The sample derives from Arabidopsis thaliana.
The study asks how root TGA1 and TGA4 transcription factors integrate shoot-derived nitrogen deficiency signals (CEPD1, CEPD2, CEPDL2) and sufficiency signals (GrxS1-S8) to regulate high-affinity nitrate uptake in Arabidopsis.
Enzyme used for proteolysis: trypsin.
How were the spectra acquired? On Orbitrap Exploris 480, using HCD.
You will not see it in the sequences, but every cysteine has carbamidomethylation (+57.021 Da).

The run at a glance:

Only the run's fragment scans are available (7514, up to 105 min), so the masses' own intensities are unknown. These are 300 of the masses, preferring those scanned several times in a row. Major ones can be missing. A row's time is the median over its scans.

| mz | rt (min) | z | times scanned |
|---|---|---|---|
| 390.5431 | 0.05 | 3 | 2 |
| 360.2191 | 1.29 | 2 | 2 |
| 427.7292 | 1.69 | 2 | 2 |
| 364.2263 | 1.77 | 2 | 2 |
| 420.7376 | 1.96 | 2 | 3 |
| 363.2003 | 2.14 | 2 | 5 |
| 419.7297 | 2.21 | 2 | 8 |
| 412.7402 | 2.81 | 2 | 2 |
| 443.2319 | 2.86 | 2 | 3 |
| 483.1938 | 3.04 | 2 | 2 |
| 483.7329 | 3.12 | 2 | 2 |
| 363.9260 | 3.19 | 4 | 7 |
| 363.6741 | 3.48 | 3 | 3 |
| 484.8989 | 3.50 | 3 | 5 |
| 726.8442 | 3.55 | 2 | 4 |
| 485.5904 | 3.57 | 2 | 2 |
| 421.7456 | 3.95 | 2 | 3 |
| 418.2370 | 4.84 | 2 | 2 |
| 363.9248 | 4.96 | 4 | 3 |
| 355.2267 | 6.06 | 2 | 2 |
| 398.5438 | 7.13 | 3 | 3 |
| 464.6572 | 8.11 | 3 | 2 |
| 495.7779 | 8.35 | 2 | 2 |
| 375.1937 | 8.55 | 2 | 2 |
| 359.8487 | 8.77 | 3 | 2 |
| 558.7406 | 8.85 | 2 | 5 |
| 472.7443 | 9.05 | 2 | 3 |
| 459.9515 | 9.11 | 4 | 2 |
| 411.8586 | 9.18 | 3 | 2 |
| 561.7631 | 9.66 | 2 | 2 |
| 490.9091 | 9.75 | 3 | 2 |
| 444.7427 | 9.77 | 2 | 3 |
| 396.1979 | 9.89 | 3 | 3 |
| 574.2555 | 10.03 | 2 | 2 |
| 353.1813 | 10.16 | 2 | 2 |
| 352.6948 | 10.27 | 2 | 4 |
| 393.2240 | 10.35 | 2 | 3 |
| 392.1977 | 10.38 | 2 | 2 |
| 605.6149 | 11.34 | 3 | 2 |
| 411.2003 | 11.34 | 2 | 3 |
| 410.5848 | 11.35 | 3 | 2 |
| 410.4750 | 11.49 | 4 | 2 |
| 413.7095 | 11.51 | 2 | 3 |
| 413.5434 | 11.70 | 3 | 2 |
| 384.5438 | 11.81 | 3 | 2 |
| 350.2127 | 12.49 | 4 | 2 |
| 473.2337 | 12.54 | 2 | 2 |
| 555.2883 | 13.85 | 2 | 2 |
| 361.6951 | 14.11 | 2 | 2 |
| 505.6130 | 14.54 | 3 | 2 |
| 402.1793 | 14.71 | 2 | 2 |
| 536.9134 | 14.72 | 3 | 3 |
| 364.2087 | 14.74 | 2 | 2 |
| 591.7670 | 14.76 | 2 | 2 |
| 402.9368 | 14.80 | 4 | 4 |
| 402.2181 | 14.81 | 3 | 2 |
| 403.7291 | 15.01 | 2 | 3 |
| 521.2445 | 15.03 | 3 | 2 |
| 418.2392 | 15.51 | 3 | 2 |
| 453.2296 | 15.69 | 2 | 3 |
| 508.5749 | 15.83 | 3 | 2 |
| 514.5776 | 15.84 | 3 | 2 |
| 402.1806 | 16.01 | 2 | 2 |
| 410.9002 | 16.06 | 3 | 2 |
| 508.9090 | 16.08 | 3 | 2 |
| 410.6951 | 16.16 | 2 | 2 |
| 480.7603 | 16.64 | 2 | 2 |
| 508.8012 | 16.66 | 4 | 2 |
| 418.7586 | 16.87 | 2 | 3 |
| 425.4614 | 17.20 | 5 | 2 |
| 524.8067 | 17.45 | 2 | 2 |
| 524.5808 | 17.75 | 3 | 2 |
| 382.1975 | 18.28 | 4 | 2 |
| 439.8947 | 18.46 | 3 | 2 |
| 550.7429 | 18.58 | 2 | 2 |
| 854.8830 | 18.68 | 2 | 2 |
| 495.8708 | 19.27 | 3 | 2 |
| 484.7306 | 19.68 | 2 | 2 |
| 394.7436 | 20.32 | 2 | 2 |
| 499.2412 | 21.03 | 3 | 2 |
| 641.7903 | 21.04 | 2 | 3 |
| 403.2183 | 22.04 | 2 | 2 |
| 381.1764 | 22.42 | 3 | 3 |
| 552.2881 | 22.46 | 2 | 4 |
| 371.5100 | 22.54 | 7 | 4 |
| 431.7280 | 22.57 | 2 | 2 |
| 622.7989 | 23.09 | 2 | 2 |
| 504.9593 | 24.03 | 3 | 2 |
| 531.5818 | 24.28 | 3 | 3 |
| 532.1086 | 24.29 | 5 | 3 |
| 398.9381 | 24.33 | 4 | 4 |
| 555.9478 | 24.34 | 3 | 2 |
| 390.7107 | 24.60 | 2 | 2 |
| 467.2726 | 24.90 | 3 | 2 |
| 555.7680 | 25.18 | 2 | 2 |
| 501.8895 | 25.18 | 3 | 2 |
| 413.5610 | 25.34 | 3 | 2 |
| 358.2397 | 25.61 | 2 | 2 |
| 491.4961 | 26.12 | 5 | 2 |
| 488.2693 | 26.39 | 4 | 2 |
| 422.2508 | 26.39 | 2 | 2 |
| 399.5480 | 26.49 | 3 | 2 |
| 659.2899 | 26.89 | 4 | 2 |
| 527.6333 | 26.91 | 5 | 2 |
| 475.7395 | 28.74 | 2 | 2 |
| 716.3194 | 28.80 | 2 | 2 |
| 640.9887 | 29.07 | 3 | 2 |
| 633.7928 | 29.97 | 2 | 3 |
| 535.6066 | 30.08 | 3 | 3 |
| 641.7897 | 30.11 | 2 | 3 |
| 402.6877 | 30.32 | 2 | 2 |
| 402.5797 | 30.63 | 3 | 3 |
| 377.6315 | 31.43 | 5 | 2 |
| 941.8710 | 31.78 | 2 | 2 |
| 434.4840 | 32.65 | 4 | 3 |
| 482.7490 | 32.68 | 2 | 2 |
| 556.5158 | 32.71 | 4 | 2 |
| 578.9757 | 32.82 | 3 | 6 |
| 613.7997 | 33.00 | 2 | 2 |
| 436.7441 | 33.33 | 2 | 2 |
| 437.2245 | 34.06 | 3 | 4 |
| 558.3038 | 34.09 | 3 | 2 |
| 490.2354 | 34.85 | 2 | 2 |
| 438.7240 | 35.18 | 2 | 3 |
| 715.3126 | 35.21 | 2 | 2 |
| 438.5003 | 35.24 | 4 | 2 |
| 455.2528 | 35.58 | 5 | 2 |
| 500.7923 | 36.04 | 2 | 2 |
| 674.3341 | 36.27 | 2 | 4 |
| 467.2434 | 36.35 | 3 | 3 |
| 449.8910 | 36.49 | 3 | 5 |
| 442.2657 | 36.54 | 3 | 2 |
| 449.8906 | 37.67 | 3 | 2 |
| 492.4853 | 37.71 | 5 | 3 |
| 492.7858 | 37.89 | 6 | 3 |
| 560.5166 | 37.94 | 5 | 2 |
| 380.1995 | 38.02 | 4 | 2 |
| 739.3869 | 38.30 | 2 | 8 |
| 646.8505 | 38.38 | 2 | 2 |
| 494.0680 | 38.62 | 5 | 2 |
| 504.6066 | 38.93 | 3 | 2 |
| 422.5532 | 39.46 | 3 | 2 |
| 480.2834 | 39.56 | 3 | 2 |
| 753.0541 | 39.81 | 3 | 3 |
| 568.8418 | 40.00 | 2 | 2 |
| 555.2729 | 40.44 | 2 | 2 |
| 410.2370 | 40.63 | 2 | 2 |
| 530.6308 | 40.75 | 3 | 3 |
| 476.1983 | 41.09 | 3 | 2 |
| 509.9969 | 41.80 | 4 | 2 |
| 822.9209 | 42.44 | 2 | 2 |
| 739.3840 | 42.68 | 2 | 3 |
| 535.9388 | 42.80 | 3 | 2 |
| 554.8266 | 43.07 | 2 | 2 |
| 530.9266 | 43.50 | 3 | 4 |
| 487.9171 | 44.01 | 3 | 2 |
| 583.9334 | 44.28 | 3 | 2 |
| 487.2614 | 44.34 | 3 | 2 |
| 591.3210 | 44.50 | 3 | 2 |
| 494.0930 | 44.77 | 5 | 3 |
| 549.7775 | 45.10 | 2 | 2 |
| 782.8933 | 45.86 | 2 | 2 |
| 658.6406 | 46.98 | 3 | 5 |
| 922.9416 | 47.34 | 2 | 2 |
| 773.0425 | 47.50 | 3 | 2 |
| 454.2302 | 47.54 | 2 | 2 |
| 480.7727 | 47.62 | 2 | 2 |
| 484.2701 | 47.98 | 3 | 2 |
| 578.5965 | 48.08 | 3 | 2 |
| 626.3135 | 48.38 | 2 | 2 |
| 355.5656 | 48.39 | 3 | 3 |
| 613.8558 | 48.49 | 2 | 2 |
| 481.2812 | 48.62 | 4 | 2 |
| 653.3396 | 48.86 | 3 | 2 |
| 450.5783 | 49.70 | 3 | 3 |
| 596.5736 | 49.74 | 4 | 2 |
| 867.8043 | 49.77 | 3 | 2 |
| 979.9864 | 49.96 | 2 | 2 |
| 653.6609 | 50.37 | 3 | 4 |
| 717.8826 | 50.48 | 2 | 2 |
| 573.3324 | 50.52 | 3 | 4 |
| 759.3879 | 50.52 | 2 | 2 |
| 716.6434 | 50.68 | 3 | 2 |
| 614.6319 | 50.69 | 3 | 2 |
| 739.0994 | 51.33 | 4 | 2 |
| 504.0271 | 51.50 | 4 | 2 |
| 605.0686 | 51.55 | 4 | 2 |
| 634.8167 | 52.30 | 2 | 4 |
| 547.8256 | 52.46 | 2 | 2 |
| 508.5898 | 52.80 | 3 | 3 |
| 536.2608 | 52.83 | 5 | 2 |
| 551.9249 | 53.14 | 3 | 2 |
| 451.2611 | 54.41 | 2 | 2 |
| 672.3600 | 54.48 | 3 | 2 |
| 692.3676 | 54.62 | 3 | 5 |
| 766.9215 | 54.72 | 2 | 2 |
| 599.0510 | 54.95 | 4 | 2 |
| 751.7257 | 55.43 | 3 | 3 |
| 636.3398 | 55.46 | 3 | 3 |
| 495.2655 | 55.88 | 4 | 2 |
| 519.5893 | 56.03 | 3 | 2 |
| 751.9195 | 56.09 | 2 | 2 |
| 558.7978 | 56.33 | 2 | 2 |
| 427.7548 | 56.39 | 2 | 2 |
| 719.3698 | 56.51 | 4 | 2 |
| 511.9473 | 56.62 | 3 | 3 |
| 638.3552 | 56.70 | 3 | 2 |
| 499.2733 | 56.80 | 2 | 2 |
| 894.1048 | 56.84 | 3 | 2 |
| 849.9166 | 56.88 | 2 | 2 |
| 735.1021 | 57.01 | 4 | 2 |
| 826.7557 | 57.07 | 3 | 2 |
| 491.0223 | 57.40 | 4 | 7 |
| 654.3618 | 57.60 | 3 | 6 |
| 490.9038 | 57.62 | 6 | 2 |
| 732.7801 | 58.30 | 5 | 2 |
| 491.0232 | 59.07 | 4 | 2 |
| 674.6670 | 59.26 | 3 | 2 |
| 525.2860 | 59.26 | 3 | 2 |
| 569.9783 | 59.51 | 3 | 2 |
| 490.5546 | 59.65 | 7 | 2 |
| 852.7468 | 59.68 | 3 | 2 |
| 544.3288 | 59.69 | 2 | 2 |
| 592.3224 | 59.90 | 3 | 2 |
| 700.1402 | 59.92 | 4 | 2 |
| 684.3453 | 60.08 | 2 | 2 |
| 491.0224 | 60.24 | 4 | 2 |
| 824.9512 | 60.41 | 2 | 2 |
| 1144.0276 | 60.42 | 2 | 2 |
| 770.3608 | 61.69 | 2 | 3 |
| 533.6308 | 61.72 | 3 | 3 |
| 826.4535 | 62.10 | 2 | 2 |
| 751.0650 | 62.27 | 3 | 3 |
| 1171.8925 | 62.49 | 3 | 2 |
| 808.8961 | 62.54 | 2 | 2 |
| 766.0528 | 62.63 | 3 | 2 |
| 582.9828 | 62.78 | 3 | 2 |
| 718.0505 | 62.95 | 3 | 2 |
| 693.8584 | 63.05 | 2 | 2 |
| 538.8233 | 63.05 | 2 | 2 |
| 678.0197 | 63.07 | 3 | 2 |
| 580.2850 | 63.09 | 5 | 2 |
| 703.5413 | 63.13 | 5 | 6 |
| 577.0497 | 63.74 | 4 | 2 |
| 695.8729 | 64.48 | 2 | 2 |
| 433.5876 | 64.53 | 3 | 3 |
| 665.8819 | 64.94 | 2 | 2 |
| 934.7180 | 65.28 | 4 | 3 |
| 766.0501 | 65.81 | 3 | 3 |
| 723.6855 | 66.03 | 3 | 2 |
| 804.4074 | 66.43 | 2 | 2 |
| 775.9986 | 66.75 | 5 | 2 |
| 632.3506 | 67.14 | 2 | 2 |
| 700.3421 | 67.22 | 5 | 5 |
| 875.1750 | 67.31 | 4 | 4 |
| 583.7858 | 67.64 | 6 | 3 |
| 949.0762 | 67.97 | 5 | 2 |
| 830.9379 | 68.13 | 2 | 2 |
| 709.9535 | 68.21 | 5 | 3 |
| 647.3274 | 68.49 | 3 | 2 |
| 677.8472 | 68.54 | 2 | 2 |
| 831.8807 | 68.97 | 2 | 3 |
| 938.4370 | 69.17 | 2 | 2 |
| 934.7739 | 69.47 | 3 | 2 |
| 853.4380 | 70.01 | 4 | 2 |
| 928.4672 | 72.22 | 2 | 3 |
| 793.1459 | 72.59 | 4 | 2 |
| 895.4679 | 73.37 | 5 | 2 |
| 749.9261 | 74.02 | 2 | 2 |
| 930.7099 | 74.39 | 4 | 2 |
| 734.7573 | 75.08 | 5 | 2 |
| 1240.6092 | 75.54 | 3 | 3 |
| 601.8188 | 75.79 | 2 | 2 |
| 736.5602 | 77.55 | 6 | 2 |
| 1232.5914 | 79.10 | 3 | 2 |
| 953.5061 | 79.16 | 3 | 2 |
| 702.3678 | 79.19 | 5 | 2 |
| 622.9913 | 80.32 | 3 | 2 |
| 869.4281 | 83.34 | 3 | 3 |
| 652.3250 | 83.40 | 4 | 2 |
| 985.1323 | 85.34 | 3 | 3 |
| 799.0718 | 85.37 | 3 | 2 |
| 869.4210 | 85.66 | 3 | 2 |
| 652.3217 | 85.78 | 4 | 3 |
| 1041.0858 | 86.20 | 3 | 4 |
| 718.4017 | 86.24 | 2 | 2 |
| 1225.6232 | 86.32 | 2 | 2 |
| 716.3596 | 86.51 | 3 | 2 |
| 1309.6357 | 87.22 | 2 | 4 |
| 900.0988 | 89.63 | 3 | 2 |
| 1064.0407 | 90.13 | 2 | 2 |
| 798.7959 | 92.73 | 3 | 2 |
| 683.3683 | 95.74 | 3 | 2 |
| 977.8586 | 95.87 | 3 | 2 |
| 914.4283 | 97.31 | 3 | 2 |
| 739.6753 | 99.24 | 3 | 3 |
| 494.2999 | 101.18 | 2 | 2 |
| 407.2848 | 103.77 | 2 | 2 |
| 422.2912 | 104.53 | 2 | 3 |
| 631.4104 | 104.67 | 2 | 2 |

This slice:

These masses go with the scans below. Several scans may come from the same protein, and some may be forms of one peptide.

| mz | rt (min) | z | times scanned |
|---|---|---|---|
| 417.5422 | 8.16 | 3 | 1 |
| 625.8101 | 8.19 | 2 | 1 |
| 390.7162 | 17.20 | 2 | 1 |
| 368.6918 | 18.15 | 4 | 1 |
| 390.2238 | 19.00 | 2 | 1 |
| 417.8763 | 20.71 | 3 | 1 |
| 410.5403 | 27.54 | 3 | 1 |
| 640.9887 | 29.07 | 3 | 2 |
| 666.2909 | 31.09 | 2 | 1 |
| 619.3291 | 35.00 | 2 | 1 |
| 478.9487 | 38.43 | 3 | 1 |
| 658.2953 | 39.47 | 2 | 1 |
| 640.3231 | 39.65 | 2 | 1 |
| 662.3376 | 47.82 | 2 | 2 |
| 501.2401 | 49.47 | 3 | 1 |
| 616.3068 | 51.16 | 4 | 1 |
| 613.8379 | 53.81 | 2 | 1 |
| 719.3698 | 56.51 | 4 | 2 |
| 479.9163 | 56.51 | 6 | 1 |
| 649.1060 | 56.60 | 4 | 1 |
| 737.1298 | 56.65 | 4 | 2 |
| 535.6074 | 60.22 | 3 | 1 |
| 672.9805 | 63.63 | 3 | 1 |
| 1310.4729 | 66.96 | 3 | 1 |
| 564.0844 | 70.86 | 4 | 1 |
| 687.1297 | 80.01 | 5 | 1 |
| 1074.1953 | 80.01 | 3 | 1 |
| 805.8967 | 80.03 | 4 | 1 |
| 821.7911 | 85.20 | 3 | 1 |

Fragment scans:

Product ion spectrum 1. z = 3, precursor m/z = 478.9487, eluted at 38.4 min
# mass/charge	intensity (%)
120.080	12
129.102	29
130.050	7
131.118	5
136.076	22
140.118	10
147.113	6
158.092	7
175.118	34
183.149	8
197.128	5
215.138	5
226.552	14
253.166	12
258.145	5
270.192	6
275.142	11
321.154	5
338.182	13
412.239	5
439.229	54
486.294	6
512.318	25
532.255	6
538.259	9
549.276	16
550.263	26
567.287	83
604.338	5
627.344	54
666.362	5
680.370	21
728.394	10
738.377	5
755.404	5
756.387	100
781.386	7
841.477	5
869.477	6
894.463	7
Leading candidate: KVLSIIDKYAER
ID confidence: 0.99
Other candidates: none in contention
Ion assignments: 439.229 = y7-NH3²⁺; 175.118 = y1; 136.076 = imm(Y); 538.259 = y4; 894.463 = y7; 158.092 = y1-NH3; 781.386 = y6; 604.338 = y10²⁺; 666.362 = y5

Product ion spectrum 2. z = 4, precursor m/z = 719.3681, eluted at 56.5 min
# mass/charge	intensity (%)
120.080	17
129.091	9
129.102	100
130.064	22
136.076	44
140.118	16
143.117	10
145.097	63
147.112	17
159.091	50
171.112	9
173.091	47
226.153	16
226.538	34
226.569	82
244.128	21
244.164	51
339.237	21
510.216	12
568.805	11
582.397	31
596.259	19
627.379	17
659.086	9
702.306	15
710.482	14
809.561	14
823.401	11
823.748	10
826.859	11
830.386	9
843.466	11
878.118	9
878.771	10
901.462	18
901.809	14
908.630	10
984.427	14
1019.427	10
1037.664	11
Leading candidate: TAAYGHFGRDDPDFTWEVVKPLKPK
ID confidence: 0.90
Other candidates: none in contention
Ion assignments: 129.102 = y1-H2O; 145.097 = a2; 244.164 = y2; 159.091 = imm(W); 173.091 = b2; 136.076 = imm(Y); 582.397 = y5; 339.237 = KPL internal; 244.128 = b3; 596.259 = b11²⁺; 901.462 = y23³⁺; 147.112 = y1; 120.080 = imm(F); 226.153 = y2-H2O; 702.306 = b13²⁺; 710.482 = y6; 809.561 = y7; 1037.664 = y9; 908.630 = y8

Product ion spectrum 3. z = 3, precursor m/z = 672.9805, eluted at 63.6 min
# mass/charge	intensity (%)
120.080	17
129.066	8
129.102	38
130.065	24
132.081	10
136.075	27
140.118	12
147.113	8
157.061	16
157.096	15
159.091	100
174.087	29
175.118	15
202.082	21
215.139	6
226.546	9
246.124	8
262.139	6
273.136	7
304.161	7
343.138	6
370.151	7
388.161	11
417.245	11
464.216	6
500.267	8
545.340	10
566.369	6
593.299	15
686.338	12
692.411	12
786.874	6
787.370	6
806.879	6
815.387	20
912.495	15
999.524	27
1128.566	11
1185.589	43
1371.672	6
Leading candidate: NSWGSNWGESGYFKLER
ID confidence: 0.99
Other candidates: none in contention
Ion assignments: 159.091 = imm(W); 1185.589 = y10; 174.087 = a2; 999.524 = y8; 136.075 = imm(Y); 202.082 = b2; 815.387 = y14²⁺; 120.080 = imm(F); 593.299 = y10²⁺; 912.495 = y7; 175.118 = y1; 692.411 = y5; 686.338 = y11²⁺; 388.161 = b3; 1128.566 = y9; 417.245 = y3; 545.340 = y4; 500.267 = y8²⁺; 370.151 = b3-H2O; 304.161 = y2; 787.370 = y13²⁺ isotope; 806.879 = y14-NH3²⁺; 1371.672 = y11; 786.874 = y13²⁺

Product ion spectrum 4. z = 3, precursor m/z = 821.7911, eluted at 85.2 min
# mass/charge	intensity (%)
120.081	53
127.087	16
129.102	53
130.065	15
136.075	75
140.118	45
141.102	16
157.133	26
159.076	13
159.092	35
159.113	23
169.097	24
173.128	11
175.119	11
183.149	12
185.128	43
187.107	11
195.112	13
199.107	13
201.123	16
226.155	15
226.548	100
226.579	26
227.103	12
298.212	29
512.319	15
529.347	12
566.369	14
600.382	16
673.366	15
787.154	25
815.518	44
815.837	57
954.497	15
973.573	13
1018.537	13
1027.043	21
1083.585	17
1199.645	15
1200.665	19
Leading candidate: IALLQQVEGPKSPEEMLAILQR
ID confidence: 0.90
Other candidates: none in contention
Ion assignments: 185.128 = b2; 298.212 = b3; 157.133 = a2; 1027.043 = y18²⁺; 1083.585 = y19²⁺; 600.382 = y5; 1199.645 = y10; 954.497 = y17-NH3²⁺; 512.319 = y4-NH3; 1018.537 = y18-NH3²⁺; 529.347 = y4; 175.119 = y1

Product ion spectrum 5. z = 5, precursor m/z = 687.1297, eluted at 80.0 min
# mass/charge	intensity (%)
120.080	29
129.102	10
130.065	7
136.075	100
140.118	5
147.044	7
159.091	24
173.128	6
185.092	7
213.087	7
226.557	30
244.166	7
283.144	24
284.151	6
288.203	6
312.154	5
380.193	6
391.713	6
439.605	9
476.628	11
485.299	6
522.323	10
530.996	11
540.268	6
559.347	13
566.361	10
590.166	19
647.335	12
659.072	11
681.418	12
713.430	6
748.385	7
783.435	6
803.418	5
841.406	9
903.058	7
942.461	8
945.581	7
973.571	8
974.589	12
Leading candidate: YPIEHGVVSNWDDM(ox)EKIWHHTFYNELR
ID confidence: 0.55
Other candidates: another sequence or form (0.45)
Ion assignments: 136.075 = imm(Y); 120.080 = imm(F); 159.091 = imm(W); 841.406 = y6; 942.461 = y7; 540.268 = y8²⁺; 380.193 = IEH internal; 288.203 = y2

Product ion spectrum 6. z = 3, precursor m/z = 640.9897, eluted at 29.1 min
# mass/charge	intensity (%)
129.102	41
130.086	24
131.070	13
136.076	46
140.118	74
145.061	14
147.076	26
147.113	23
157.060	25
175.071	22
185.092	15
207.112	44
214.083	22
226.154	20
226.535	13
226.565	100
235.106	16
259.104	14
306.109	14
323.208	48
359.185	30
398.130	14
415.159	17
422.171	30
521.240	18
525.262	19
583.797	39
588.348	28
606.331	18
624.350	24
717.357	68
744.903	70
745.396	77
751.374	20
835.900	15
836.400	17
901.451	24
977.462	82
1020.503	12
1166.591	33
Leading candidate: SSGSNPPKPPAPSPVVCDK
ID confidence: 0.90
Other candidates: none in contention
Ion assignments: 744.903 = y14²⁺; 717.357 = y6; 323.208 = PPK internal; 129.102 = y1-H2O; 583.797 = y11²⁺; 1166.591 = y11; 359.185 = y6²⁺; 422.171 = y3; 588.348 = PPKPPA internal; 147.076 = a2; 157.060 = b2-H2O; 901.451 = y8; 130.086 = y1-NH3; 147.113 = y1; 214.083 = b3-H2O; 175.071 = b2; 521.240 = y4; 415.159 = b5-H2O; 259.104 = GSN internal; 1020.503 = b11

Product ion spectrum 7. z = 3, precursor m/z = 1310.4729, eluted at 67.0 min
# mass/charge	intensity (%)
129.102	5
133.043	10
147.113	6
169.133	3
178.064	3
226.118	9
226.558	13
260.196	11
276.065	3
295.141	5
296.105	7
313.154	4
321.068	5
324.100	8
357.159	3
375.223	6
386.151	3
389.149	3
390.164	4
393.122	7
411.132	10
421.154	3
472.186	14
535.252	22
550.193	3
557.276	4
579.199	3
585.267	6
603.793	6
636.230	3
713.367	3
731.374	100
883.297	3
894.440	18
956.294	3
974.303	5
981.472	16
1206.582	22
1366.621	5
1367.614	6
Leading candidate: CYSWGCCPYESATCCDDGSSCCPQSYPVCDLK
ID confidence: 0.90
Other candidates: none in contention
Ion assignments: 731.374 = y6; 535.252 = y4; 1206.582 = y10; 894.440 = y7; 981.472 = y8; 472.186 = PVCD internal; 260.196 = y2; 411.132 = b3; 133.043 = a1; 226.118 = PQ internal; 324.100 = b2; 393.122 = b3-H2O; 296.105 = a2; 147.113 = y1; 375.223 = y3; 585.267 = PVCDL internal; 603.793 = y10²⁺; 1367.614 = y11 isotope; 974.303 = b7; 1366.621 = y11; 321.068 = CC internal; 129.102 = y1-H2O; 390.164 = PYE internal; 276.065 = CD internal; 550.193 = CPYE internal; 386.151 = CPQ internal; 579.199 = b4-H2O; 357.159 = PVC internal; 713.367 = y6-H2O; 389.149 = CDL internal; 421.154 = CPY internal

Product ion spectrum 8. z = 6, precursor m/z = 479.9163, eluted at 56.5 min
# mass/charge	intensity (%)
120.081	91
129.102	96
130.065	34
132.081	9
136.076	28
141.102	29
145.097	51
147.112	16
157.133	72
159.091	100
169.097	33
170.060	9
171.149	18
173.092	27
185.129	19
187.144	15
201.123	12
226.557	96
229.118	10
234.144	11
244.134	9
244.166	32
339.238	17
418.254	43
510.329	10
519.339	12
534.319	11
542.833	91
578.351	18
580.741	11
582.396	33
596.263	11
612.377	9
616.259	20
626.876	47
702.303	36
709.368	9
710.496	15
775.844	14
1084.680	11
Same neutral mass as scan 2, in a different charge state and at about the same time. Recurring here: scan 2's b2, b3, b11²⁺, b13²⁺, y1, y2, y5 and y6.
Leading candidate: TAAYGHFGRDDPDFTWEVVKPLKPK
ID confidence: 0.90
Other candidates: none in contention
Ion assignments: 159.091 = imm(W); 129.102 = y1-H2O; 120.081 = imm(F); 145.097 = a2; 702.303 = b13²⁺; 582.396 = y5; 244.166 = y2; 136.076 = imm(Y); 173.092 = b2; 339.238 = KPL internal; 147.112 = y1; 710.496 = y6; 775.844 = b14²⁺; 201.123 = EV-CO internal; 519.339 = y9²⁺; 596.263 = b11²⁺; 229.118 = EV internal; 510.329 = y9-H2O²⁺; 244.134 = b3; 612.377 = y10²⁺

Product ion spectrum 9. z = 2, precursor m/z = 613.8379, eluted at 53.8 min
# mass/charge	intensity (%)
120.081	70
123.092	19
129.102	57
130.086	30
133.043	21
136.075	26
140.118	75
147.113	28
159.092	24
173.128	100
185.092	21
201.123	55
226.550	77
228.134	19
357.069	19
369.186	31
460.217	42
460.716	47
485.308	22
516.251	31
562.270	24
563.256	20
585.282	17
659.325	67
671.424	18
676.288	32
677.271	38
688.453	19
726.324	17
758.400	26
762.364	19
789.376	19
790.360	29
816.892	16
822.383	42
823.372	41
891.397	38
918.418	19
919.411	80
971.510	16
Leading candidate: AALNVVPSNWR
ID confidence: 0.90
Other candidates: none in contention
Ion assignments: 659.325 = y5; 758.400 = y6; 159.092 = imm(W); 562.270 = y4; 971.510 = y8

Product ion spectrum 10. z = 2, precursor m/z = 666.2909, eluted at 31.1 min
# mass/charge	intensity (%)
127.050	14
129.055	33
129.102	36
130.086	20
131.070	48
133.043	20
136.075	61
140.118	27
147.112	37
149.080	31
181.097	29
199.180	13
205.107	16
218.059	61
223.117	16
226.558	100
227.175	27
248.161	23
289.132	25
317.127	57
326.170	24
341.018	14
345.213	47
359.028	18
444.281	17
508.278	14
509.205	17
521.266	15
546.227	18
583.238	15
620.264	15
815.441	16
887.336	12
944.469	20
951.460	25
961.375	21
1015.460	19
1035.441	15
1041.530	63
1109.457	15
Leading candidate: CGVAM(ox)MASYPTK
ID confidence: 0.50
Other candidates: CGVAMM(ox)ASYPTK (0.50)
Ion assignments under the best match: 136.075 = imm(Y); 218.059 = b2; 317.127 = b3; 345.213 = y3; 147.112 = y1; 129.102 = y1-H2O; 289.132 = a3; 951.460 = y9-CH4SO; 248.161 = y2; 133.043 = a1; 130.086 = y1-NH3; 1015.460 = y9; 508.278 = y4

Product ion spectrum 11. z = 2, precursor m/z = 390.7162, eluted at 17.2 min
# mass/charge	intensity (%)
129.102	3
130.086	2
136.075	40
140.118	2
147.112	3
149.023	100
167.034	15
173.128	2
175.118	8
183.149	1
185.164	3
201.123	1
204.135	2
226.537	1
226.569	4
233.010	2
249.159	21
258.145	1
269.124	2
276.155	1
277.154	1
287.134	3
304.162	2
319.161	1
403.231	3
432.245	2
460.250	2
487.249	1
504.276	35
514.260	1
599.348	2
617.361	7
Leading candidate: KGYLDGK
ID confidence: 0.65
Other candidates: another sequence or form (0.35)
Ion assignments: 136.075 = imm(Y); 129.102 = y1-H2O; 147.112 = y1; 204.135 = y2; 432.245 = y4; 130.086 = y1-NH3; 319.161 = y3

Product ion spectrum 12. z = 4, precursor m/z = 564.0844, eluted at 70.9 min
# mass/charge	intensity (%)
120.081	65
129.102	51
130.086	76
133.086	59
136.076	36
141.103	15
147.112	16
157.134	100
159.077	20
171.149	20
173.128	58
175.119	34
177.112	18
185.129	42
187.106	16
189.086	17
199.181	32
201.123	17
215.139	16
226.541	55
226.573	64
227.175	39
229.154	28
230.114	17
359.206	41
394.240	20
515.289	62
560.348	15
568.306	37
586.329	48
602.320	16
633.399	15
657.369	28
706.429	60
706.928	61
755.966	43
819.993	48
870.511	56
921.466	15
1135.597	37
Leading candidate: ALESLTGAVFQRPPLISAVKR
ID confidence: 0.90
Other candidates: none in contention
Ion assignments: 157.134 = a2; 120.081 = imm(F); 706.928 = y12²⁺ isotope; 706.429 = y12²⁺; 870.511 = y16²⁺; 819.993 = y15²⁺; 755.966 = y13²⁺; 185.129 = b2; 175.119 = y1; 230.114 = TGA internal; 560.348 = y5

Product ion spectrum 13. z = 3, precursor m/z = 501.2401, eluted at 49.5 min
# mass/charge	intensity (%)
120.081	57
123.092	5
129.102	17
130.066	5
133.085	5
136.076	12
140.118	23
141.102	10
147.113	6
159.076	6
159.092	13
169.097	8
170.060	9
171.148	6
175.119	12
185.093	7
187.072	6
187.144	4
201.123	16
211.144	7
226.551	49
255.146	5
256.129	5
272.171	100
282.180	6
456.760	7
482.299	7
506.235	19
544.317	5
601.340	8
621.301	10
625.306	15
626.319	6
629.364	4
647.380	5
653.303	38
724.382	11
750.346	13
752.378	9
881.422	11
Leading candidate: RDYAFVEFSDPR
ID confidence: 0.99
Other candidates: none in contention
Ion assignments: 272.171 = y2; 120.081 = imm(F); 653.303 = b5; 506.235 = b4; 625.306 = a5; 750.346 = y6; 175.119 = y1; 136.076 = imm(Y); 881.422 = b7; 724.382 = a6; 621.301 = y5; 752.378 = b6; 255.146 = y2-NH3

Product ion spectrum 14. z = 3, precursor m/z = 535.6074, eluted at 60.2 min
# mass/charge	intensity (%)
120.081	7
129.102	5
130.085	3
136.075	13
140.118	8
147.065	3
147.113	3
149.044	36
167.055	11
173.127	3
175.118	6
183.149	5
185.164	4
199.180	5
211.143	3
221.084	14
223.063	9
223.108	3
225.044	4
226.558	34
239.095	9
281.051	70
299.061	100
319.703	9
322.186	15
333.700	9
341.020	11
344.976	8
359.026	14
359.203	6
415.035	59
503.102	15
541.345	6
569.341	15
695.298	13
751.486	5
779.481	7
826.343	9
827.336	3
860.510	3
Leading candidate: LREGLPLMEEDFR
ID confidence: 0.90
Other candidates: none in contention
Ion assignments: 322.186 = y2; 569.341 = b5; 695.298 = y5; 826.343 = y6; 333.700 = b6²⁺; 779.481 = b7; 120.081 = imm(F); 541.345 = a5; 175.118 = y1; 751.486 = a7

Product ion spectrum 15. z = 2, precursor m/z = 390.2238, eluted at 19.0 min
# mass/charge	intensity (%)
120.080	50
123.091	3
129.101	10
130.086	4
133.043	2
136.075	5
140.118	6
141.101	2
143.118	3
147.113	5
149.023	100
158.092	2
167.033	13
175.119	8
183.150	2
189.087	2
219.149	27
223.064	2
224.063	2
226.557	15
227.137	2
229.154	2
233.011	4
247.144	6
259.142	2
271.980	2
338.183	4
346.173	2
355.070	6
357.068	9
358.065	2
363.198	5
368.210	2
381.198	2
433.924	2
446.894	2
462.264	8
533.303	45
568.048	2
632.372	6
Leading candidate: FVAVSTR
ID confidence: 0.99
Other candidates: none in contention
Ion assignments: 120.080 = imm(F); 533.303 = y5; 219.149 = a2; 175.119 = y1; 462.264 = y4; 247.144 = b2; 632.372 = y6; 363.198 = y3; 259.142 = y2-NH3; 346.173 = y3-NH3; 189.087 = ST internal; 158.092 = y1-NH3

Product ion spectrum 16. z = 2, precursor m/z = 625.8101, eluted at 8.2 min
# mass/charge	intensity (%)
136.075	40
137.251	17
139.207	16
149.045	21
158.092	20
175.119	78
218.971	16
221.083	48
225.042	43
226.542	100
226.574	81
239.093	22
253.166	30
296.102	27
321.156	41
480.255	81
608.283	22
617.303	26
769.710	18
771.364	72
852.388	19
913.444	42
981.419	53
Leading candidate: LREEQDAAYR
ID confidence: 0.99
Other candidates: none in contention
Ion assignments: 480.255 = y4; 175.119 = y1; 771.364 = b6; 981.419 = y8; 913.444 = b8; 321.156 = y2-NH3; 136.075 = imm(Y); 253.166 = b2-NH3; 617.303 = parent-NH3²⁺; 158.092 = y1-NH3; 852.388 = y7

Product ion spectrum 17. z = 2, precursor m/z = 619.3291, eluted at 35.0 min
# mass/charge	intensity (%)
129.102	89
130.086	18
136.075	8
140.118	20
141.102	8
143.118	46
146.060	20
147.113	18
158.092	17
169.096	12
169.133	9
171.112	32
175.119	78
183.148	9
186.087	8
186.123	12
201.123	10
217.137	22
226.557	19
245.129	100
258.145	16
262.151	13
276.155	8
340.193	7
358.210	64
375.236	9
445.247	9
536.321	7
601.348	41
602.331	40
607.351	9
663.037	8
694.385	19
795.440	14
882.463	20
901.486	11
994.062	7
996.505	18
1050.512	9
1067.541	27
Leading candidate: AVANSTSATFLR
ID confidence: 0.99
Other candidates: none in contention
Ion assignments: 175.119 = y1; 143.118 = a2; 171.112 = b2; 1067.541 = y10; 882.463 = y8; 694.385 = y6; 996.505 = y9; 158.092 = y1-NH3; 795.440 = y7; 1050.512 = y10-NH3; 607.351 = y5; 536.321 = y4

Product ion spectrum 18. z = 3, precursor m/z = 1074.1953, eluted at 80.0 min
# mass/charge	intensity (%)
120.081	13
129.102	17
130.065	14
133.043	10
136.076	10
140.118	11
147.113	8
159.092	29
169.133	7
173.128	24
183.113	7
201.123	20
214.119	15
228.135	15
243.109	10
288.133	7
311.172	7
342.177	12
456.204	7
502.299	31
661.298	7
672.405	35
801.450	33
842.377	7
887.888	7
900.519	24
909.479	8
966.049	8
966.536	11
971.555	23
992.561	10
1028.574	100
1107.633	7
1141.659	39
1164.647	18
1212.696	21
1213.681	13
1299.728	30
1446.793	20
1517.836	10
Leading candidate: GAVNPVKDQGSCGSCWAFSAIGAVEGINQIK
ID confidence: 0.90
Other candidates: none in contention
Ion assignments: 1028.574 = y10; 1141.659 = y11; 672.405 = y6; 801.450 = y7; 502.299 = y4; 1299.728 = y13; 159.092 = imm(W); 900.519 = y8; 971.555 = y9; 1212.696 = y12; 1446.793 = y14; 129.102 = y1-H2O; 214.119 = VN internal; 228.135 = b3; 120.081 = imm(F); 342.177 = b4; 133.043 = imm(C(cam)); 243.109 = NQ internal; 1517.836 = y15; 147.113 = y1; 909.479 = b9; 887.888 = b17²⁺; 311.172 = VNP internal

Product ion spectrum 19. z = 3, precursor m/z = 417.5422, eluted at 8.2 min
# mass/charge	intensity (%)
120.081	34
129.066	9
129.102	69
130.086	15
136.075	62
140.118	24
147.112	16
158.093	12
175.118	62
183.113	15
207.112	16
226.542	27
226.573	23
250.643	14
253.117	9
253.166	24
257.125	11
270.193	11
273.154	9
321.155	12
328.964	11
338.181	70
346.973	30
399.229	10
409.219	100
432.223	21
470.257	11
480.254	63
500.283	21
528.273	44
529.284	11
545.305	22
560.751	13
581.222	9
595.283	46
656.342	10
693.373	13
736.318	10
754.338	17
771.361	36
Same neutral mass as scan 16, in a different charge state and at about the same time. Shared peaks include scan 16's b6, y1 and y4.
Leading candidate: LREEQDAAYR
ID confidence: 0.99
Other candidates: none in contention
Ion assignments: 409.219 = y3; 338.181 = y2; 480.254 = y4; 136.075 = imm(Y); 175.118 = y1; 595.283 = y5; 528.273 = b4; 771.361 = b6; 253.166 = b2-NH3; 500.283 = a4; 754.338 = b6-NH3; 560.751 = y9-NH3²⁺; 321.155 = y2-NH3; 158.093 = y1-NH3; 270.193 = b2; 656.342 = b5; 399.229 = b3

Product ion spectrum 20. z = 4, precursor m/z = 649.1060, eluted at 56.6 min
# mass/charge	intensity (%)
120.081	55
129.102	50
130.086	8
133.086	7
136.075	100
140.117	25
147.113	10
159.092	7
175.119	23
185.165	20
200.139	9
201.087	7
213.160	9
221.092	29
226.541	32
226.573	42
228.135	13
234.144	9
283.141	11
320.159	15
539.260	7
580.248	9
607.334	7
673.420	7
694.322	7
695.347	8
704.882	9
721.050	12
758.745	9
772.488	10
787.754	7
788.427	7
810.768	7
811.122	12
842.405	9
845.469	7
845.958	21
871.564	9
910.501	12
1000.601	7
Leading candidate: YGVINLDKPANPSSHEVVAWIKR
ID confidence: 0.99
Other candidates: none in contention
Ion assignments: 136.075 = imm(Y); 221.092 = b2; 175.119 = y1; 845.958 = y15²⁺; 185.165 = VI-CO internal; 320.159 = b3; 228.135 = IN internal; 721.050 = y19³⁺; 283.141 = PAN internal; 772.488 = y6; 758.745 = y20³⁺; 200.139 = y3-NH3²⁺; 704.882 = y12²⁺; 871.564 = y7; 213.160 = VI internal; 159.092 = imm(W); 673.420 = y5; 788.427 = y14-H2O²⁺; 810.768 = y22³⁺; 1000.601 = y8

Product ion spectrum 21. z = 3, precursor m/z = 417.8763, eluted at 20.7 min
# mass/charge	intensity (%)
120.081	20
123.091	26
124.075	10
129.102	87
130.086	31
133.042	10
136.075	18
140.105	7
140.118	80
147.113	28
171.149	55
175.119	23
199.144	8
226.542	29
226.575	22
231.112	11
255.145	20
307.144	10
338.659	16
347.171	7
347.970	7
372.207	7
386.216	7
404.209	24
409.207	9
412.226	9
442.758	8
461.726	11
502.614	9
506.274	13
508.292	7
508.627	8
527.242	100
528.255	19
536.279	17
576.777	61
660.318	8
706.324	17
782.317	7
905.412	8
Leading candidate: VVMDRDTYPR
ID confidence: 0.99
Other candidates: none in contention
Ion assignments: 527.242 = y8²⁺; 576.777 = y9²⁺; 171.149 = a2; 404.209 = y6²⁺; 175.119 = y1; 255.145 = y2-NH3; 136.075 = imm(Y); 536.279 = y4; 461.726 = y7²⁺; 905.412 = y7-NH3; 199.144 = b2

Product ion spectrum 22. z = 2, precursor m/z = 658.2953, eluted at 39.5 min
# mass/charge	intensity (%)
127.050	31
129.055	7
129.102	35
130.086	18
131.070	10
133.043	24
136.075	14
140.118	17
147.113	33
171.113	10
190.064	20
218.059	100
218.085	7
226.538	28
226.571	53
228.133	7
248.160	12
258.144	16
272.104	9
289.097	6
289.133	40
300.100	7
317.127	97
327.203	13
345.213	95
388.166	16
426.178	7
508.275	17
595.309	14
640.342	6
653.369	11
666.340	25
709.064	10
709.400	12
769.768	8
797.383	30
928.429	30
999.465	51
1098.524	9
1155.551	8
Leading candidate: CGVAMMASYPTK
ID confidence: 0.99
Other candidates: none in contention
Ion assignments: 218.059 = b2; 317.127 = b3; 345.213 = y3; 999.465 = y9; 289.133 = a3; 129.102 = y1-H2O; 147.113 = y1; 928.429 = y8; 797.383 = y7; 666.340 = y6; 133.043 = a1; 190.064 = a2; 130.086 = y1-NH3; 508.275 = y4; 388.166 = b4; 136.075 = imm(Y); 595.309 = y5; 327.203 = y3-H2O; 248.160 = y2; 171.113 = VA internal; 1098.524 = y10; 1155.551 = y11; 228.133 = GVA internal

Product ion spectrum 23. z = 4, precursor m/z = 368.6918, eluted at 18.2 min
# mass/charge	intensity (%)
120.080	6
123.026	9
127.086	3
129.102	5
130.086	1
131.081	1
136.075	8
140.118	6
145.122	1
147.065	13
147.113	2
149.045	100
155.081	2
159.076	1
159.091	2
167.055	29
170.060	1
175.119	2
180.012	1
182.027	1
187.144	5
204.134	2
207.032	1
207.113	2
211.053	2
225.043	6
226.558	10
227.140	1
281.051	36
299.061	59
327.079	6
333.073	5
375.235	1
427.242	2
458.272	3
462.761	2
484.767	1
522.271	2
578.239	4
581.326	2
Leading candidate: NKTCPWLRPDGK
ID confidence: 0.90
Other candidates: none in contention
Ion assignments: 129.102 = y1-H2O; 204.134 = y2; 427.242 = y7-H2O²⁺; 159.091 = imm(W); 147.113 = y1; 130.086 = y1-NH3; 484.767 = y8²⁺

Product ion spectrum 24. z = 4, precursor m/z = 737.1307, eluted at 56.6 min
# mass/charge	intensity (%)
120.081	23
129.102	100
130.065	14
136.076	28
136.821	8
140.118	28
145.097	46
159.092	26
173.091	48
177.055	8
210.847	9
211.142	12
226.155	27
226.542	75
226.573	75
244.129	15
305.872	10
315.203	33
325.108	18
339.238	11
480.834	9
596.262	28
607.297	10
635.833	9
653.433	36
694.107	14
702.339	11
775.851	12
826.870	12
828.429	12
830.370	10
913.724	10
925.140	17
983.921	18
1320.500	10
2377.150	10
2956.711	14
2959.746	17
Compared with scan 8, the neutral mass is about 71.04 Da heavier. Shared peaks include that scan's b2, b3 and b11²⁺. Moved by the same mass: that scan's y2 to 315.203 (y3 here), y5 to 653.433 (y6 here).
Leading candidate: TAAYGHFGRDDPDFTWEVVKPLKPKA
ID confidence: 0.90
Other candidates: none in contention
Ion assignments: 173.091 = b2; 145.097 = a2; 653.433 = y6; 315.203 = y3; 596.262 = b11²⁺; 136.076 = imm(Y); 159.092 = imm(W); 120.081 = imm(F); 983.921 = b17²⁺; 925.140 = y24³⁺; 244.129 = b3; 694.107 = y24⁴⁺; 339.238 = KPL internal

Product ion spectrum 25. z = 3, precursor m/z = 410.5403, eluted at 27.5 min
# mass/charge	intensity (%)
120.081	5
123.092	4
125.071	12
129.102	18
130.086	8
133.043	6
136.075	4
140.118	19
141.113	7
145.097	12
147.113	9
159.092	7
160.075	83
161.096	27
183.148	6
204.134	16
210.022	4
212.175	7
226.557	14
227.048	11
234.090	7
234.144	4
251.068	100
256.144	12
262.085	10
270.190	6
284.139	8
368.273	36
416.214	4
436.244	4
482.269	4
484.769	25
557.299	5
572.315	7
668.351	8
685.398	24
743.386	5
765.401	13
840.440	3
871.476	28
Compared with scan 23, this peptide measures about 242.14 Da lighter. The peaks in common include that scan's y1, y2 and y8²⁺.
Leading candidate: TCPWLRPDGK
ID confidence: 0.99
Other candidates: none in contention
Ion assignments: 871.476 = y7; 484.769 = y8²⁺; 685.398 = y6; 129.102 = y1-H2O; 204.134 = y2; 765.401 = PWLRPD internal; 262.085 = b2; 147.113 = y1; 130.086 = y1-NH3; 159.092 = imm(W); 572.315 = y5; 234.090 = a2; 133.043 = imm(C(cam)); 436.244 = y7²⁺; 482.269 = LRPD internal; 416.214 = y4

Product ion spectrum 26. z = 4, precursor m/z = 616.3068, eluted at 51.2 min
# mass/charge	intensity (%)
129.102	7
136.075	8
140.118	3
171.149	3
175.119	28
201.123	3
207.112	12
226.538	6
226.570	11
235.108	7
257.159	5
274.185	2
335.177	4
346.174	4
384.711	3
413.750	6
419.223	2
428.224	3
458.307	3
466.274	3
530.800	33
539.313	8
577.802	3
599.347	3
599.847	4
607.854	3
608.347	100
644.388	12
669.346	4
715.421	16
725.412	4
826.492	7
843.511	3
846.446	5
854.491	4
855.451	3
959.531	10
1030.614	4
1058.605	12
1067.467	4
Leading candidate: HRVFEVSLADLQGDEDNAYRK
ID confidence: 0.90
Other candidates: none in contention
Ion assignments: 136.075 = imm(Y); 129.102 = y1-H2O; 335.177 = b5²⁺; 1067.467 = y9; 669.346 = b5; 428.224 = b7²⁺; 466.274 = y3; 577.802 = b10²⁺; 384.711 = b6²⁺; 855.451 = b7; 419.223 = b7-H2O²⁺

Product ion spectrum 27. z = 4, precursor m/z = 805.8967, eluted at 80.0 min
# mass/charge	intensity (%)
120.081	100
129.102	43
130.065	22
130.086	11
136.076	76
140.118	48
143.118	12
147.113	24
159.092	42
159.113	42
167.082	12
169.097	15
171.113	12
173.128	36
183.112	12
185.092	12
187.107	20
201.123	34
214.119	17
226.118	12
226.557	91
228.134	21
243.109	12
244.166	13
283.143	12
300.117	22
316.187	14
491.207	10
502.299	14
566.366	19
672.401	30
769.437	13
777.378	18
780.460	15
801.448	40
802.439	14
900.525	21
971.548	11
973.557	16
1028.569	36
Same neutral mass as scan 18, in a different charge state and at about the same time. Shared peaks include scan 18's b3, y1, y4, y6, y7, y8, y9 and y10.
Leading candidate: GAVNPVKDQGSCGSCWAFSAIGAVEGINQIK
ID confidence: 0.90
Other candidates: none in contention
Ion assignments: 120.081 = imm(F); 129.102 = y1-H2O; 159.092 = imm(W); 801.448 = y7; 1028.569 = y10; 672.401 = y6; 147.113 = y1; 228.134 = b3; 900.525 = y8; 502.299 = y4; 130.086 = y1-NH3; 971.548 = y9

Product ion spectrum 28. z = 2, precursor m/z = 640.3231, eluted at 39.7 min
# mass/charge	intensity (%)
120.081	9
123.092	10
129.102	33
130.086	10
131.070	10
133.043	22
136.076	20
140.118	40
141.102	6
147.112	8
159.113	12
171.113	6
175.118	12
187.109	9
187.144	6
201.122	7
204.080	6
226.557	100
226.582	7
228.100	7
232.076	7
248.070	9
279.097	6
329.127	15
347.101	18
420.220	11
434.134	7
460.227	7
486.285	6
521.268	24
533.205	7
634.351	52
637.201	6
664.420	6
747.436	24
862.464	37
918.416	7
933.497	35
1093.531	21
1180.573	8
Leading candidate: VSCADILTSASR
ID confidence: 0.90
Other candidates: none in contention
Ion assignments: 634.351 = y6; 862.464 = y8; 933.497 = y9; 747.436 = y7; 521.268 = y5; 133.043 = imm(C(cam)); 1093.531 = y10; 347.101 = CAD internal; 329.127 = b3-H2O; 159.113 = a2; 175.118 = y1; 420.220 = y4; 248.070 = SC internal; 187.109 = b2; 1180.573 = y11; 232.076 = CA internal; 434.134 = SCAD internal; 533.205 = b5; 204.080 = CA-CO internal

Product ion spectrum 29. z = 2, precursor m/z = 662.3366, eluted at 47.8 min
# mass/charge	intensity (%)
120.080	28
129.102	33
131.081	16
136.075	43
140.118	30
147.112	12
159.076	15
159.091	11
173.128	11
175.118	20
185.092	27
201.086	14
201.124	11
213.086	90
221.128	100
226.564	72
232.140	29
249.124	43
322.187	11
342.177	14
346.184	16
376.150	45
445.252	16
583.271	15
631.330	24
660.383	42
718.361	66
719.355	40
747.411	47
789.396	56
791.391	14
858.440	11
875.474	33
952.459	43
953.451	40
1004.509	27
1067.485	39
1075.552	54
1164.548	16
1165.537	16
Leading candidate: TFAEQSPQIFR
ID confidence: 0.99
Other candidates: none in contention
Ion assignments: 221.128 = a2; 1075.552 = y9; 747.411 = y6; 249.124 = b2; 660.383 = y5; 875.474 = y7; 120.080 = imm(F); 1004.509 = y8; 175.118 = y1; 322.187 = y2; 858.440 = y7-NH3

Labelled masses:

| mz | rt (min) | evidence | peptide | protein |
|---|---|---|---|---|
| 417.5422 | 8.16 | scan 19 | LREEQDAAYR | PUX10 |
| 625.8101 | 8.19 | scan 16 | LREEQDAAYR | PUX10 |
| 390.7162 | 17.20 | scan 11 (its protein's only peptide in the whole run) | KGYLDGK (uncertain) | F7L13.40, if the peptide is right (rests on one peptide) |
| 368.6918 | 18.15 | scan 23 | NKTCPWLRPDGK | METK3 |
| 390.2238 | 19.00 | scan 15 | FVAVSTR | DGR2 (or a close relative) |
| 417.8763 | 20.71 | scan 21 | VVMDRDTYPR | CBF5 |
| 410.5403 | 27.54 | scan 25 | TCPWLRPDGK | METK3 (or a close relative) |
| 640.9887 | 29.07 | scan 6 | SSGSNPPKPPAPSPVVCDK | RD21C |
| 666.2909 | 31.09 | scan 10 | CGVAM(ox)MASYPTK (site uncertain) | RD21C |
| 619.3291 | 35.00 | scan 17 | AVANSTSATFLR | RPT2B (or a close relative) |
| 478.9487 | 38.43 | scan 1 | KVLSIIDKYAER | AHA2 |
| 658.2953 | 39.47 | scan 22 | CGVAMMASYPTK | RD21C |
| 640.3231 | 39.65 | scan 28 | VSCADILTSASR | PER7 |
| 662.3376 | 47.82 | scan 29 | TFAEQSPQIFR | PER7 |
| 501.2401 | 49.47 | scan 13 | RDYAFVEFSDPR | RS2Z32 |
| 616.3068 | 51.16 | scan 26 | HRVFEVSLADLQGDEDNAYRK | RPS3AA |
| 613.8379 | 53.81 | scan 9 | AALNVVPSNWR | EXPA17 |
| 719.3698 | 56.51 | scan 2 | TAAYGHFGRDDPDFTWEVVKPLKPK | METK3 |
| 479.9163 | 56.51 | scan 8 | TAAYGHFGRDDPDFTWEVVKPLKPK | METK3 |
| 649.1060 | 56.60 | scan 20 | YGVINLDKPANPSSHEVVAWIKR | CBF5 |
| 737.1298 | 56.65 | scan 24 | TAAYGHFGRDDPDFTWEVVKPLKPKA | METK3 |
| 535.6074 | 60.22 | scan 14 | LREGLPLMEEDFR | UXS3 (or a close relative) |
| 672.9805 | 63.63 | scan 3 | NSWGSNWGESGYFKLER | RD21C |
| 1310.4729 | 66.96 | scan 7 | CYSWGCCPYESATCCDDGSSCCPQSYPVCDLK | RD21C |
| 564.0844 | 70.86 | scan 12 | ALESLTGAVFQRPPLISAVKR | CBF5 |
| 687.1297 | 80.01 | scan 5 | YPIEHGVVSNWDDM(ox)EKIWHHTFYNELR (uncertain) | ACT8 (or a close relative), if the peptide is right |
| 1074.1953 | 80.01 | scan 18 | GAVNPVKDQGSCGSCWAFSAIGAVEGINQIK | RD21C |
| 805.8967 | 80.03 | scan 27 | GAVNPVKDQGSCGSCWAFSAIGAVEGINQIK | RD21C |
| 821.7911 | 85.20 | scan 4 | IALLQQVEGPKSPEEMLAILQR | PUX10 |

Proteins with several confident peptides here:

- Scans 2, 8, 23, 24 and 25: 4 peptides of S-adenosylmethionine synthase 3 (METK3, Q9SJL8). These scans cover residues 158-169 and 365-390 of its 390 residues. 1 of the peptides could also come from a close relative.
- Scans 3, 6, 7, 10, 18, 22 and 27: 5 peptides of Probable cysteine protease RD21C (RD21C, Q9LT78). These scans cover residues 139-169, 310-326, 335-365 and 385-416 of its 452 residues.
- Scans 4, 16 and 19: 2 peptides of Plant UBX domain-containing protein 10 (PUX10, Q9M0N1). These scans cover residues 275-296 and 321-330 of its 480 residues.
- Scans 12, 20 and 21: 3 peptides of H/ACA ribonucleoprotein complex subunit 4 (CBF5, Q9LD90). These scans cover residues 80-102, 163-183 and 360-369 of its 565 residues.
- Scans 28 and 29: 2 peptides of Peroxidase 7 (PER7, Q9SY33). These scans cover residues 140-151 and 302-312 of its 349 residues.